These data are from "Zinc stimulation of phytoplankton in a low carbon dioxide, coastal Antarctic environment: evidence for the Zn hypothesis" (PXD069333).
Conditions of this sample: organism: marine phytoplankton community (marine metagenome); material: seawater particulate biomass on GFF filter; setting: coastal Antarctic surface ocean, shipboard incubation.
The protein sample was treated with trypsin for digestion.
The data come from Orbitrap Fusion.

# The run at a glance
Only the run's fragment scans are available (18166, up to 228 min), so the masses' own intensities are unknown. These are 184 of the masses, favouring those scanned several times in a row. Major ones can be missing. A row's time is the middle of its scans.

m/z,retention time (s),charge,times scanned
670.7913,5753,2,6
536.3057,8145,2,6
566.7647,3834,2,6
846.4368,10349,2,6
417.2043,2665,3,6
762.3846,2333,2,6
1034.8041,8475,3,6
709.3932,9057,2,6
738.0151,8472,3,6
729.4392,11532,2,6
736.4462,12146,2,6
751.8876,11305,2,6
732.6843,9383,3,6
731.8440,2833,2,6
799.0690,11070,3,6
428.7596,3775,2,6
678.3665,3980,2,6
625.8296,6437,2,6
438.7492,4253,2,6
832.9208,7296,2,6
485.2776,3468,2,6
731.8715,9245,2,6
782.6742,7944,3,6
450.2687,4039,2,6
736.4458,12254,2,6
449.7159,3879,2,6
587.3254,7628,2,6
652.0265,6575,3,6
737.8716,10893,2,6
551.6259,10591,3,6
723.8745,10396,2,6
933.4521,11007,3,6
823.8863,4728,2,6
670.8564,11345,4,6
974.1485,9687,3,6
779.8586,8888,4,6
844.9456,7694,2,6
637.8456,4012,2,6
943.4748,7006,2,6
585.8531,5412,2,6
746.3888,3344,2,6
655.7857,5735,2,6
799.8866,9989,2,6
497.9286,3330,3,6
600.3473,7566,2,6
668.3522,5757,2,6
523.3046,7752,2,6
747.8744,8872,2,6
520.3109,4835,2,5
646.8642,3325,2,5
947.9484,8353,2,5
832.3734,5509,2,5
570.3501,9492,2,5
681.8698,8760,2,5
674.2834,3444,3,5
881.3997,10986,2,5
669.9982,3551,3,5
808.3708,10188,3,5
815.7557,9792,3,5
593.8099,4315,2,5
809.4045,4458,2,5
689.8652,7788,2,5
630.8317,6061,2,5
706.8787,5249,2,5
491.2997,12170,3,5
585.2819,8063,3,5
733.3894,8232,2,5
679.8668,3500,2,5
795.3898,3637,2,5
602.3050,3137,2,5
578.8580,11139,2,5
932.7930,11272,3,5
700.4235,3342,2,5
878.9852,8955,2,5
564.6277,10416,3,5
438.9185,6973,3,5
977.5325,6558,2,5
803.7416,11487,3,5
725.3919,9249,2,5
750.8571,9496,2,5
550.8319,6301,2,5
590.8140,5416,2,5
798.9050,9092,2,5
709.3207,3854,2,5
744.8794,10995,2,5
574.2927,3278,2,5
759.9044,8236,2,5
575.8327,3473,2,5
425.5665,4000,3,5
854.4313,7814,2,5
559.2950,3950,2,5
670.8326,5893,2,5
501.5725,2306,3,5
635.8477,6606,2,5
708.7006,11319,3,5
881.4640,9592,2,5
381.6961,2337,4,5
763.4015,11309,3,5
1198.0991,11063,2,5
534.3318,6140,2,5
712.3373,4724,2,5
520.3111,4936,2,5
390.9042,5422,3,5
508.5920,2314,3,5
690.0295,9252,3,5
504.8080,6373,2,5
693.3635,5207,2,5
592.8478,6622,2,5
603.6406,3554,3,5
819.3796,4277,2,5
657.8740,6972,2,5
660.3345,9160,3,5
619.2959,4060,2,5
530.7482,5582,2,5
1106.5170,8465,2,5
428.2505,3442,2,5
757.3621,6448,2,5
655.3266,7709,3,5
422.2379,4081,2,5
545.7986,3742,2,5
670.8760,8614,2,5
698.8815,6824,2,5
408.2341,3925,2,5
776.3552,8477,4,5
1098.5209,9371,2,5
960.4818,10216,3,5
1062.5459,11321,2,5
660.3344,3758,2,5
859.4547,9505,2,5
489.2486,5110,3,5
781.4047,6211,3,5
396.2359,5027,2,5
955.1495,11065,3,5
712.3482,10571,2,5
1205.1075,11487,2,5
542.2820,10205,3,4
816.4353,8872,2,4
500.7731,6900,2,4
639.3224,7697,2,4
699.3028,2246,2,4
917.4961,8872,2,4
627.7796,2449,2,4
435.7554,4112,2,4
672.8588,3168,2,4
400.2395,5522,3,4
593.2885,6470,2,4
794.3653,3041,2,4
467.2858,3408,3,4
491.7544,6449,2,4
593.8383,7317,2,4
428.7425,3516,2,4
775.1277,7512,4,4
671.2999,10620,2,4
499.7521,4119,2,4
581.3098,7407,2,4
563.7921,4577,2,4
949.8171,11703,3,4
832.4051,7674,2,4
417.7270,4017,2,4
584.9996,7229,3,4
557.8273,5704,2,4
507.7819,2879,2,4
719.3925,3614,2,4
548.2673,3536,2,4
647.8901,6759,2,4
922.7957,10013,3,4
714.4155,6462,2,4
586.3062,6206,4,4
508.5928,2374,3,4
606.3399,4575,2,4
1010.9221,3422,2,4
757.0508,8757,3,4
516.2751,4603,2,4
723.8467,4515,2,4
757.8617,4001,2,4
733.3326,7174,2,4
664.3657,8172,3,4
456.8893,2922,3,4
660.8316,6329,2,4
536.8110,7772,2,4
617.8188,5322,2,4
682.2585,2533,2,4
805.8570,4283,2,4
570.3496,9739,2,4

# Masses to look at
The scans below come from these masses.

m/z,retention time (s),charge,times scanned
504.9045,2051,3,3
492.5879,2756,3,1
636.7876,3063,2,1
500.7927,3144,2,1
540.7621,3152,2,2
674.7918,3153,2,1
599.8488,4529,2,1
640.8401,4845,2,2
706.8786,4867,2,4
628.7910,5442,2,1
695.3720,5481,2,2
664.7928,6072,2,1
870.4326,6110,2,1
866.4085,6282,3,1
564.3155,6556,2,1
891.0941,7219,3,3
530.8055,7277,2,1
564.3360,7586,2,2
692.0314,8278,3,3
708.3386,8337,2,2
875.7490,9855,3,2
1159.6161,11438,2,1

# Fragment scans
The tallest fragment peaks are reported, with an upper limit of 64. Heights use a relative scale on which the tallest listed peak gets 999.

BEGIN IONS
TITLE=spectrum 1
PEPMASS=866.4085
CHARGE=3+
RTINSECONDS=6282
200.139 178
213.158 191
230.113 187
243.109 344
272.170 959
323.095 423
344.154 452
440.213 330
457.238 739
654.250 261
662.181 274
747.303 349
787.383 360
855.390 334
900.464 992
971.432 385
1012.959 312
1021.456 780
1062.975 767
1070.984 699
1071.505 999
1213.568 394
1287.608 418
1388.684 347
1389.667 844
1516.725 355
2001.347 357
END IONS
Ion assignments:
y2 272.170
y7 787.383
y8 900.464
y13 1516.725
y18++ 1021.456
y19++ 1070.984
b3 230.113
b4 344.154
b5 457.238
b5-NH3 440.213
IV internal 213.158
AGN internal 243.109
Potential peptides:
#1 TAGNIVTGDDHQTQC[+57.0215]VLNC[+57.0215]GALPR 90%

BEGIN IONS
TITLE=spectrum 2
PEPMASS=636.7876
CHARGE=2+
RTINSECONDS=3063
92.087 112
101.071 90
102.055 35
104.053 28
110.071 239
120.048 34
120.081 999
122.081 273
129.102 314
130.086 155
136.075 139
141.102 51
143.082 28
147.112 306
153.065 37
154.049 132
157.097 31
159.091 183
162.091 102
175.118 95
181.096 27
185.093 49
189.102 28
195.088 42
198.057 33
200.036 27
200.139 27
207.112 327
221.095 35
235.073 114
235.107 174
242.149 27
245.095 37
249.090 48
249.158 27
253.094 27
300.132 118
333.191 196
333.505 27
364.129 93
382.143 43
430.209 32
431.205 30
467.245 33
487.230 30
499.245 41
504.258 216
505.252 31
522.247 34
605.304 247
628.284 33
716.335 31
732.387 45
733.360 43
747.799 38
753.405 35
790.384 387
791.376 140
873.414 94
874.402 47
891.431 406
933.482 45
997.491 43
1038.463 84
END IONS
Ion assignments:
y1 147.112
y2 333.191
y4 504.258
y5 605.304
y6 733.360
y7 790.384
y8 891.431
y9 1038.463
b2 235.107
b3 382.143
y1-H2O 129.102
y1-NH3 130.086
y3-NH3 430.209
y4-NH3 487.230
y6-NH3 716.335
y8-H2O 873.414
y8-NH3 874.402
b3-H2O 364.129
a2 207.112
M[+15.9949]T-CO internal 221.095
SM[+15.9949] internal 235.073
M[+15.9949]T internal 249.090
imm. Q 101.071
imm. M 104.053
imm. F 120.081
imm. W 159.091
Potential peptides:
#1 FSM[+15.9949]TGQTGNWK 99%

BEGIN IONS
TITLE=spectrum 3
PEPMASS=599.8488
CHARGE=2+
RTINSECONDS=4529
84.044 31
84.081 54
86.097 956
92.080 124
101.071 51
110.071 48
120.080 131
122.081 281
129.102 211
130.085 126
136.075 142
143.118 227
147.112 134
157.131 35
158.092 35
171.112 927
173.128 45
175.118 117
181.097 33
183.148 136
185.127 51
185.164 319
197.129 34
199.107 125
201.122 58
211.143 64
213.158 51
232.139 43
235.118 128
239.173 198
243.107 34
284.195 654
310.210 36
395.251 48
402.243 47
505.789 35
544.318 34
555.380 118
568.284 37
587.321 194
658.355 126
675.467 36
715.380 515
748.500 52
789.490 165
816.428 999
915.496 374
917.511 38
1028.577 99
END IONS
Ion assignments:
y1 175.118
y2 232.139
y4 402.243
y6 587.321
y7 658.355
y8 715.380
y9 816.428
y10 915.496
y11 1028.577
b2 171.112
b3 284.195
y1-NH3 158.092
y11-H2O++ 505.789
a2 143.118
AL-CO internal 157.131
VT-CO internal 173.128
AL internal 185.127
LV-CO internal 185.164
VT internal 201.122
LV internal 213.158
ANG internal 243.107
imm. L/I 86.097
Potential peptides:
#1 VALVTGAANGIGR 99%

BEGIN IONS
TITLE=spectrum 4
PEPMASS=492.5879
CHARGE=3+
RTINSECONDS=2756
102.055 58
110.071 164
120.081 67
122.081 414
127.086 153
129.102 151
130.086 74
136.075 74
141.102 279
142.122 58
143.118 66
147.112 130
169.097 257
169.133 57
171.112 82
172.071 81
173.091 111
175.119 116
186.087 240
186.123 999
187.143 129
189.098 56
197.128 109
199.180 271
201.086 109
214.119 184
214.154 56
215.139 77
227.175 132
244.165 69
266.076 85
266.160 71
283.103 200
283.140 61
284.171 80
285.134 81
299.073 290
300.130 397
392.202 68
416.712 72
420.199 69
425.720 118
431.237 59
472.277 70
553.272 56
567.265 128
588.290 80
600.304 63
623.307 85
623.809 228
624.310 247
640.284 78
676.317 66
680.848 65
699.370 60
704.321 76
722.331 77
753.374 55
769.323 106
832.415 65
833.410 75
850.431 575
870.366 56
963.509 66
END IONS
Ion assignments:
y1 147.112
y2 284.171
y3 431.237
y6 753.374
y7 850.431
y7++ 425.720
y8 963.509
b2 214.119
y1-H2O 129.102
y1-NH3 130.086
y2-H2O 266.160
y7-NH3 833.410
y11-NH3++ 623.307
b11-NH3++ 588.290
a2 186.123
PNA internal 283.140
NGQ internal 300.130
PNAH internal 420.199
PNAHF internal 567.265
PNAHFH internal 704.321
imm. H 110.071
imm. F 120.081
Potential peptides:
#1 NVNGQIPNAHFHK 99%

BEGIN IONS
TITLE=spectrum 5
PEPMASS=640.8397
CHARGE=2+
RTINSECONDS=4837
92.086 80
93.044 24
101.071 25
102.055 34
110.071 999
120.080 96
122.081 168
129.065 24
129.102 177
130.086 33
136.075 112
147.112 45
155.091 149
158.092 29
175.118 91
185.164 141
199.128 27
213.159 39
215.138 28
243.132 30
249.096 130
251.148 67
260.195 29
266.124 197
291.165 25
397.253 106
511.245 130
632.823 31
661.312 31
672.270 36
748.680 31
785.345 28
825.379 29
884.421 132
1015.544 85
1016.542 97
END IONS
Ion assignments:
y1 147.112
y2 260.195
y3 397.253
y9 1015.544
b2 266.124
b6 672.270
b7 785.345
b8 884.421
b9++ 511.245
y1-H2O 129.102
y1-NH3 130.086
b2-NH3 249.096
IV-CO internal 185.164
IV internal 213.159
HL internal 251.148
imm. Q 101.071
imm. H 110.071
imm. F 120.080
y9 M+1 1016.542
Potential peptides:
#1 HQGSFDIVHLK 99%

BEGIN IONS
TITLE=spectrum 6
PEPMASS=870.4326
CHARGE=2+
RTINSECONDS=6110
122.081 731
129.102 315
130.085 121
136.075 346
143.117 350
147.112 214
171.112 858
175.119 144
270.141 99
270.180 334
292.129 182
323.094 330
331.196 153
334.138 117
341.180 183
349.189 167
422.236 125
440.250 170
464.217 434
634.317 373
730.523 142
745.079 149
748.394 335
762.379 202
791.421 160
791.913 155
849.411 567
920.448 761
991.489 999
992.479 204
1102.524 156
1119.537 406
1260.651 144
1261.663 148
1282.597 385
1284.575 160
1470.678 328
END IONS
Ion assignments:
y1 147.112
y3 349.189
y4 464.217
y6 634.317
y8 762.379
y9 849.411
y10 920.448
y11 991.489
y12 1119.537
y13 1282.597
y15 1470.678
b2 171.112
b3 270.180
y1-H2O 129.102
y1-NH3 130.085
y12-NH3 1102.524
b5-H2O 440.250
a2 143.117
YQ internal 292.129
imm. Y 136.075
Potential peptides:
#1 AVVSTYQAASGAGLDAMK 99%

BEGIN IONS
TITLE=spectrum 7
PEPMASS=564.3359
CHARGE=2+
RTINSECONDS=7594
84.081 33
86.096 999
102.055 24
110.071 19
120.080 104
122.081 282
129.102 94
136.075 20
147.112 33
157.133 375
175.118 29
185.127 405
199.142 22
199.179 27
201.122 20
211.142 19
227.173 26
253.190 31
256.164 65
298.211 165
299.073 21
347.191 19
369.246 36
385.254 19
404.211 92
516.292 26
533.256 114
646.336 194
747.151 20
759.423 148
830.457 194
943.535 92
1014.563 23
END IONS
Ion assignments:
y1 147.112
y4 404.211
y5 533.256
y6 646.336
y7 759.423
y8 830.457
y9 943.535
y10 1014.563
b2 185.127
b3 298.211
b4 369.246
y1-H2O 129.102
y2-NH3 201.122
a2 157.133
IL-CO internal 199.179
IL internal 227.173
AIA internal 256.164
imm. K-NH3 84.081
imm. L/I 86.096
imm. E 102.055
Potential peptides:
#1 LAIAILEEGAK 99%

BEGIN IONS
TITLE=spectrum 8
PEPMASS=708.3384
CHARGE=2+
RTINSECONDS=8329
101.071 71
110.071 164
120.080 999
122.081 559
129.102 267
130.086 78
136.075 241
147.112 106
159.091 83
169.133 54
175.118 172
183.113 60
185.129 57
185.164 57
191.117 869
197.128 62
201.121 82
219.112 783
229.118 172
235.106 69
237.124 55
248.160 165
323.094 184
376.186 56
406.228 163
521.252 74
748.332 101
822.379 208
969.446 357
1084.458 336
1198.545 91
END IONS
Ion assignments:
y1 147.112
y2 248.160
y4 406.228
y5 521.252
y8 822.379
y9 969.446
b2 219.112
y1-H2O 129.102
y1-NH3 130.086
a2 191.117
LD-CO internal 201.121
LD internal 229.118
FLD internal 376.186
imm. F 120.080
Potential peptides:
#1 AFLDFDSVDSATK 99%

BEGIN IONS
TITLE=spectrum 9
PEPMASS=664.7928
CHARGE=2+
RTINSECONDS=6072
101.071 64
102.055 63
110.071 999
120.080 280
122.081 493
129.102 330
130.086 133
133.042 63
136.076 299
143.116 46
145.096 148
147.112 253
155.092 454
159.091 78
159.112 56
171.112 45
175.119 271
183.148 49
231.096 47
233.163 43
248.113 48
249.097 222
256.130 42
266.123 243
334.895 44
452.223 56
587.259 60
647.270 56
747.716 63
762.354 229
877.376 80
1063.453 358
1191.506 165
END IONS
Ion assignments:
y1 175.119
y3 452.223
y5 762.354
y7 1063.453
y8 1191.506
b2 266.123
b6 877.376
y8-H2O++ 587.259
b2-H2O 248.113
b2-NH3 249.097
imm. Q 101.071
imm. H 110.071
imm. F 120.080
imm. Y 136.076
imm. W 159.091
Potential peptides:
#1 HQWDYFYNR 99%

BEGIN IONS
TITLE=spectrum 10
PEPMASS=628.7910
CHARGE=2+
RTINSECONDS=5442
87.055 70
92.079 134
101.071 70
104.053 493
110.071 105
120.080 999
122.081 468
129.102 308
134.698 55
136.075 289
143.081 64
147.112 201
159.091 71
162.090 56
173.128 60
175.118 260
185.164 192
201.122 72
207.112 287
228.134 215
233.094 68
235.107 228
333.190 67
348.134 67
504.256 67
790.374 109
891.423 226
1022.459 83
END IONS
Compared with scan 2, the neutral mass is about 15.99 Da lighter. Recurring here: that scan's b2, y1, y2, y4, y7 and y8. Moved by the same mass: scan 2's y9 to 1022.459.
Ion assignments:
y1 147.112
y2 333.190
y4 504.256
y7 790.374
y8 891.423
y9 1022.459
b2 235.107
y1-H2O 129.102
b3-H2O 348.134
a2 207.112
MT internal 233.094
imm. N 87.055
imm. Q 101.071
imm. M 104.053
imm. F 120.080
imm. W 159.091
Potential peptides:
#1 FSMTGQTGNWK 99%

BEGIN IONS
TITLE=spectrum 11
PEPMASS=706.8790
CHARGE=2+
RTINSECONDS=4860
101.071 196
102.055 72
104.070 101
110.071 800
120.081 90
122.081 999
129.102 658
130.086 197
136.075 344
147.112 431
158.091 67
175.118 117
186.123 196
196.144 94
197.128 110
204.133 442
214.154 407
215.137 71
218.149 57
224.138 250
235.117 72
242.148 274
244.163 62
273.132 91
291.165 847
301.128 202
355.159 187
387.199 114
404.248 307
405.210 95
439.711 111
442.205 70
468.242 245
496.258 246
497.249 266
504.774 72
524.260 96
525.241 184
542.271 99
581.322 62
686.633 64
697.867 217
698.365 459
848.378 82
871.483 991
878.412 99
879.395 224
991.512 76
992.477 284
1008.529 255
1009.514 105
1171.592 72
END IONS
Ion assignments:
y1 147.112
y2 204.133
y3 291.165
y4 404.248
y8 871.483
y9 1008.529
y9++ 504.774
y10 1171.592
b2 242.148
b3 405.210
b4 542.271
b8 1009.514
y1-H2O 129.102
y1-NH3 130.086
y2-H2O 186.123
b2-H2O 224.138
b3-H2O 387.199
b4-H2O 524.260
b4-NH3 525.241
b7-H2O 878.412
b7-NH3 879.395
b7-H2O++ 439.711
b8-NH3 992.477
b8-H2O++ 496.258
a1 101.071
a2 214.154
p-H2O++ 697.867
p-NH3++ 698.365
HP internal 235.117
YH-CO internal 273.132
YH internal 301.128
PEQ internal 355.159
PEQL internal 468.242
PEQLI internal 581.322
imm. E 102.055
imm. H 110.071
imm. Y 136.075
Potential peptides:
#1 QLYHPEQLISGK 50%
#2 QLYHPEQIISGK 50%
The I/L forms fit the peaks equally well.

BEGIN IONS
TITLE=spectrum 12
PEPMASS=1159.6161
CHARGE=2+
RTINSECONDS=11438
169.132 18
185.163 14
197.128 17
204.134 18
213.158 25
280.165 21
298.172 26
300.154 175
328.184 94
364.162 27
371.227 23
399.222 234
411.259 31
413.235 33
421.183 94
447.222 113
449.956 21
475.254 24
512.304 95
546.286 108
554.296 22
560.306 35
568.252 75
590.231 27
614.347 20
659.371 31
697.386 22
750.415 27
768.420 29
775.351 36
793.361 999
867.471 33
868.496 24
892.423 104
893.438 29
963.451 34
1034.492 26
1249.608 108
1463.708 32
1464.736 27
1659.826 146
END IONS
Ion assignments:
y2 204.134
y3 364.162
y4 421.183
y5 568.252
y8 793.361
y9 892.423
y10 963.451
y11 1034.492
y14 1249.608
y16 1463.708
y18 1659.826
b2 213.158
b3 328.184
b4 399.222
b5 512.304
b6 659.371
a2 185.163
a4 371.227
PV-CO internal 169.132
PV internal 197.128
PVT-H2O internal 280.165
PVT internal 298.172
IDA internal 300.154
PVTL internal 411.259
IDAL internal 413.235
DALF internal 447.222
PGAFGC[+57.0215] internal 590.231
Potential peptides:
#1 VIDALFPVTLGGTAAVPGAFGC[+57.0215]GK 99%

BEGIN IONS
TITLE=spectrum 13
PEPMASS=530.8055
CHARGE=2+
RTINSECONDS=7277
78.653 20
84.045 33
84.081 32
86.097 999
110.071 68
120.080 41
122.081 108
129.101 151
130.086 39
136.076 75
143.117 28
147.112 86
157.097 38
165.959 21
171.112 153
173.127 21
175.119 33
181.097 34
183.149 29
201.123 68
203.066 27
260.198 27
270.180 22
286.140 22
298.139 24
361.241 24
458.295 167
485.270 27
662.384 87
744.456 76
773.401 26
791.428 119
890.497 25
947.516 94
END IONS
Ion assignments:
y1 147.112
y2 260.198
y3 361.241
y4 458.295
y6 662.384
y7 791.428
y8 890.497
y9 947.516
b2 171.112
b3 270.180
y1-H2O 129.101
y1-NH3 130.086
a2 143.117
GV internal 157.097
GVE internal 286.140
imm. E-H2O 84.045
imm. K-NH3 84.081
imm. L/I 86.097
imm. F 120.080
Potential peptides:
#1 IGVEGFPTIK 99%

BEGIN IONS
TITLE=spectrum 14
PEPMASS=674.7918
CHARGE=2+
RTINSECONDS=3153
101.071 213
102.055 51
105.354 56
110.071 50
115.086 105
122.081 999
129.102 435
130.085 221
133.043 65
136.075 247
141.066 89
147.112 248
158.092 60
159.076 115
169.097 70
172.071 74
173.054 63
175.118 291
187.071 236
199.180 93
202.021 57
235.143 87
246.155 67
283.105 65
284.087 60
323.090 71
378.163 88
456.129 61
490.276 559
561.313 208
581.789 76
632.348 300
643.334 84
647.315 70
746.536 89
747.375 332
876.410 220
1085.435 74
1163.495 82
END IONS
Ion assignments:
y1 175.118
y2 246.155
y4 490.276
y5 561.313
y6 632.348
y7 747.375
y8 876.410
b2 187.071
y1-NH3 158.092
b3-H2O 284.087
a2 159.076
AP internal 169.097
GN internal 172.071
DG internal 173.054
imm. E 102.055
Potential peptides:
#1 GEDGNEDAAPFAR 99%

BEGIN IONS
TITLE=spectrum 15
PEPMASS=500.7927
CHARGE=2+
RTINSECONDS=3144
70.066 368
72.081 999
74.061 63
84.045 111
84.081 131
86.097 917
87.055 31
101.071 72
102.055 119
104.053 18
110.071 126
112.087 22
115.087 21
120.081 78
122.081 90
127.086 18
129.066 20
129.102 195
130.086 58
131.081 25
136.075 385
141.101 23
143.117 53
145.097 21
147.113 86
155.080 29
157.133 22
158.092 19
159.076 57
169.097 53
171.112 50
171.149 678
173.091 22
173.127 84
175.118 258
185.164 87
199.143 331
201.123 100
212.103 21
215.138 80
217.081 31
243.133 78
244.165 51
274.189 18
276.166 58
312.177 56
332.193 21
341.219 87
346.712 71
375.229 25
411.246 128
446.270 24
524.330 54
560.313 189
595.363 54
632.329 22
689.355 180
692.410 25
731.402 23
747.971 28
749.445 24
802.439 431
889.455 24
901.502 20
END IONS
Ion assignments:
y1 175.118
y2 274.189
y4 446.270
y5 560.313
y6 689.355
y7 802.439
y8 901.502
b2 199.143
y1-NH3 158.092
a2 171.149
AT-CO internal 145.097
AT-H2O internal 155.080
AT internal 173.091
TV-CO internal 173.127
TV internal 201.123
LE-CO internal 215.138
LE internal 243.133
imm. V 72.081
imm. T 74.061
imm. E-H2O 84.045
imm. L/I 86.097
imm. N 87.055
imm. E 102.055
imm. R-NH3 112.087
Potential peptides:
#1 VVLENATVR 99%

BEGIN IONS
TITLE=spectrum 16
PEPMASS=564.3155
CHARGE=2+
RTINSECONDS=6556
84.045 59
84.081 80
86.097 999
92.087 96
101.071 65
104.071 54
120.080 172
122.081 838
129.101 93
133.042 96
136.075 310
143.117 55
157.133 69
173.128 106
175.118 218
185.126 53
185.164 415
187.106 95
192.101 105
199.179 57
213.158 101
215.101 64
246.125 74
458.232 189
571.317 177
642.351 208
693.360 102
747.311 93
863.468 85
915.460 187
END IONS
Ion assignments:
y1 175.118
y4 458.232
y5 571.317
y6 642.351
y8 915.460
b2 213.158
a2 185.164
LA-CO internal 157.133
LA internal 185.126
imm. E-H2O 84.045
imm. L/I 86.097
imm. C(cam) 133.042
Potential peptides:
#1 VIC[+57.0215]LALGPER 99%

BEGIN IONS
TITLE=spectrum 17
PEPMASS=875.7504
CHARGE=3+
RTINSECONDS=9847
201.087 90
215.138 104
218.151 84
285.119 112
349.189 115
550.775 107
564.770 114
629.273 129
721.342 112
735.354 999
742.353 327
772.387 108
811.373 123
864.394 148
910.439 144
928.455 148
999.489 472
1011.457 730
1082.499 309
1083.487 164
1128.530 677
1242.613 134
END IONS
Ion assignments:
y2 218.151
y3 349.189
y7 735.354
y8 864.394
y9 1011.457
y10 1082.499
b5 629.273
b6 742.353
b8 928.455
b9 999.489
b10 1128.530
b10++ 564.770
b7-H2O 811.373
b8-H2O 910.439
AE internal 201.087
IT internal 215.138
Potential peptides:
#1 AYHEQLSVAEITNSAFEPASMMAK 90%

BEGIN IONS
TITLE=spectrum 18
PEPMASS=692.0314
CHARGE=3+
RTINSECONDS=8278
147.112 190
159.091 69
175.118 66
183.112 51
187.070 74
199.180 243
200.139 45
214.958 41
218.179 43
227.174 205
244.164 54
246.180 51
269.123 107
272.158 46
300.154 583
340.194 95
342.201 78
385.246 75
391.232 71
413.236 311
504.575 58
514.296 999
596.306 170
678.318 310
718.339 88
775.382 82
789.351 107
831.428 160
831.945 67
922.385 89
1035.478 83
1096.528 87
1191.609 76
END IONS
Ion assignments:
y1 147.112
y2 246.180
y5 514.296
y11 1191.609
y11++ 596.306
y13++ 718.339
y15++ 831.428
b2 187.070
b3 300.154
b4 413.236
a3 272.158
IL-CO internal 199.180
IL internal 227.174
PGN internal 269.123
DIL internal 342.201
PTNHLD internal 678.318
Potential peptides:
#1 ADILLLDEPTNHLDPGNVK 90%

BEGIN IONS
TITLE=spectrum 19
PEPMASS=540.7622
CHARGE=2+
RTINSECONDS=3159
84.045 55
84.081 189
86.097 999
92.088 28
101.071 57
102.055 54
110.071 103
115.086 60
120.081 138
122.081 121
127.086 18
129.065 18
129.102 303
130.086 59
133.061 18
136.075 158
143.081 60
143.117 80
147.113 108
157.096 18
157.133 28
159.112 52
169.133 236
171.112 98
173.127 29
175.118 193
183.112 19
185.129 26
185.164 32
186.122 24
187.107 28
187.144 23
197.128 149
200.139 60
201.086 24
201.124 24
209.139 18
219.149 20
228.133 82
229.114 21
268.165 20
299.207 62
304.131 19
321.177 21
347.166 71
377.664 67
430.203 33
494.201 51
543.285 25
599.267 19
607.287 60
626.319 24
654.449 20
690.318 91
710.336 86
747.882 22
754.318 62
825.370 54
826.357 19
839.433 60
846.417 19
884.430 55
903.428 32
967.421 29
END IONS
Ion assignments:
y1 175.118
y3 347.166
y4 494.201
y5 607.287
y6 754.318
y6++ 377.664
y9 967.421
b2 171.112
b3 228.133
y4-CH4SO 430.203
y5-CH4SO 543.285
y6-CH4SO 690.318
y8-CH4SO 846.417
y9-CH4SO 903.428
a2 143.117
a3 200.139
GVM[+15.9949] internal 304.131
imm. L/I 86.097
Potential peptides:
#1 IGGVM[+15.9949]IM[+15.9949]GDR 99%

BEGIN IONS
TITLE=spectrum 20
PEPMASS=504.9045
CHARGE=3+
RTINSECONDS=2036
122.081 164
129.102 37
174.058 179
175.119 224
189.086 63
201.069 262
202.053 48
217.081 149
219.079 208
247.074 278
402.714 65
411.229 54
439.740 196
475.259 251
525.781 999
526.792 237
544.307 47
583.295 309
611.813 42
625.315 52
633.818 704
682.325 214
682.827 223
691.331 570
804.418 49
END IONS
Ion assignments:
y1 175.119
y7++ 439.740
y8++ 475.259
y10++ 583.295
y11++ 633.818
b2 247.074
a2 219.079
Potential peptides:
#1 DMTTDAVKTVEM[+15.9949]R 85%
#2 none of these 15%

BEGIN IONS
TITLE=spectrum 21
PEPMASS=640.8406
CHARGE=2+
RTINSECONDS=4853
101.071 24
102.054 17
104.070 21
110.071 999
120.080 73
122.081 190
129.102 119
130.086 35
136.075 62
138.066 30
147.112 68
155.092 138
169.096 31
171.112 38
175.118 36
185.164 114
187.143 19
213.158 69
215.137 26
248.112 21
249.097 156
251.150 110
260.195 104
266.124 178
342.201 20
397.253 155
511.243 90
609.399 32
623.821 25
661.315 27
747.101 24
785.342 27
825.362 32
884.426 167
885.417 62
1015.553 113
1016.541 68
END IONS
The same precursor as scan 5 and at about the same time. The peaks in common include that scan's b2, b8, b9++, y1, y2, y3 and y9.
Ion assignments:
y1 147.112
y2 260.195
y3 397.253
y5 609.399
y9 1015.553
b2 266.124
b8 884.426
b9++ 511.243
y1-H2O 129.102
y1-NH3 130.086
b2-H2O 248.112
b2-NH3 249.097
IV-CO internal 185.164
IV internal 213.158
HL internal 251.150
imm. Q 101.071
imm. H 110.071
imm. F 120.080
Potential peptides:
#1 HQGSFDIVHLK 99%

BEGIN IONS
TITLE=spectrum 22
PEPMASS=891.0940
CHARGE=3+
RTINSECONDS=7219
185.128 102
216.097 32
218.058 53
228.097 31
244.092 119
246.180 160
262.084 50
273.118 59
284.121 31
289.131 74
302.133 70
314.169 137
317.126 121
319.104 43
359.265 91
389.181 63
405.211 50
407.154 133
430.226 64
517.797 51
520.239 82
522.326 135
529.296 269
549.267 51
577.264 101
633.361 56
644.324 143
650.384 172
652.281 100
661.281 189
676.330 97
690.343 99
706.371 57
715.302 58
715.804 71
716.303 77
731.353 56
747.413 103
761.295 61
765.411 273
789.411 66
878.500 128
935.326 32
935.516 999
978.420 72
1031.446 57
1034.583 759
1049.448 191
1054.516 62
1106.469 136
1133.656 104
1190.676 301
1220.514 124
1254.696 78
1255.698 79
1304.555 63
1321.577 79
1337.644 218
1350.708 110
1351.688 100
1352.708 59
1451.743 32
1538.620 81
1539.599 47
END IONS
Ion assignments:
y2 246.180
y3 359.265
y4 522.326
y5 650.384
y6 765.411
y7 878.500
y8 935.516
y9 1034.583
y9++ 517.797
y10 1133.656
y11 1190.676
y12 1350.708
y13 1451.743
b4 430.226
b5 529.296
b6 644.324
b7 731.353
b9 978.420
b10 1049.448
b11 1106.469
b12 1220.514
b13 1321.577
b13++ 661.281
b15 1538.620
y5-NH3 633.361
y6-H2O 747.413
b10-H2O 1031.446
b13-NH3 1304.555
b13-H2O++ 652.281
b15-NH3++ 761.295
NT internal 216.097
C[+57.0215]G internal 218.058
DQ internal 244.092
TC[+57.0215] internal 262.084
GNT internal 273.118
TEA-H2O internal 284.121
TEA internal 302.133
C[+57.0215]GV internal 317.126
C[+57.0215]SA internal 319.104
QYI internal 405.211
DQY internal 407.154
IDQY internal 520.239
Potential peptides:
#1 KTEAVDSC[+57.0215]SAGNTC[+57.0215]GVVGIDQYIVK 99%

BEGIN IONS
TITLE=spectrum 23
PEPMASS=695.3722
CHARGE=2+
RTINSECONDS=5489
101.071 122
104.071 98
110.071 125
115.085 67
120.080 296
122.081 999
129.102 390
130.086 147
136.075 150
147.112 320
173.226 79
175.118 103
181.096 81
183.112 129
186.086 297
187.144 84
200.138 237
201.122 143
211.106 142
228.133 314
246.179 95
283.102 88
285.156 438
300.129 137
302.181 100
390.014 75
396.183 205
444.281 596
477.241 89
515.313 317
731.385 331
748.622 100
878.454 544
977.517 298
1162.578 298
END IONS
Ion assignments:
y1 147.112
y2 246.179
y4 444.281
y5 515.313
y7 731.385
y8 878.454
y9 977.517
y11 1162.578
b2 228.133
b3 285.156
y1-H2O 129.102
y1-NH3 130.086
b2-NH3 211.106
b4-NH3 396.183
a2 200.138
TV-H2O internal 183.112
GQ internal 186.086
TV internal 201.122
NGQ internal 300.129
imm. Q 101.071
imm. F 120.080
Potential peptides:
#1 LNGQVFTDAPTVK 99%

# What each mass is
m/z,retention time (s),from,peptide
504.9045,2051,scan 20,DMTTDAVKTVEM[+15.9949]R
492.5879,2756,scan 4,NVNGQIPNAHFHK
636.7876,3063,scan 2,FSM[+15.9949]TGQTGNWK
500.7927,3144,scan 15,VVLENATVR
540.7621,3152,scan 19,IGGVM[+15.9949]IM[+15.9949]GDR
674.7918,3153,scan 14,GEDGNEDAAPFAR
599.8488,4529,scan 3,VALVTGAANGIGR
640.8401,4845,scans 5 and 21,HQGSFDIVHLK
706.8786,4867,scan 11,QLYHPEQLISGK (I or L uncertain)
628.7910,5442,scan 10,FSMTGQTGNWK
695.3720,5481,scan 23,LNGQVFTDAPTVK
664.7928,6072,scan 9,HQWDYFYNR
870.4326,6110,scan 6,AVVSTYQAASGAGLDAMK
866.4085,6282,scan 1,TAGNIVTGDDHQTQC[+57.0215]VLNC[+57.0215]GALPR
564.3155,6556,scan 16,VIC[+57.0215]LALGPER
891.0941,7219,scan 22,KTEAVDSC[+57.0215]SAGNTC[+57.0215]GVVGIDQYIVK
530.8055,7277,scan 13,IGVEGFPTIK
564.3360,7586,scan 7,LAIAILEEGAK
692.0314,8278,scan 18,ADILLLDEPTNHLDPGNVK
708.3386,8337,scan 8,AFLDFDSVDSATK
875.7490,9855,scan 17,AYHEQLSVAEITNSAFEPASMMAK
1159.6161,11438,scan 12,VIDALFPVTLGGTAAVPGAFGC[+57.0215]GK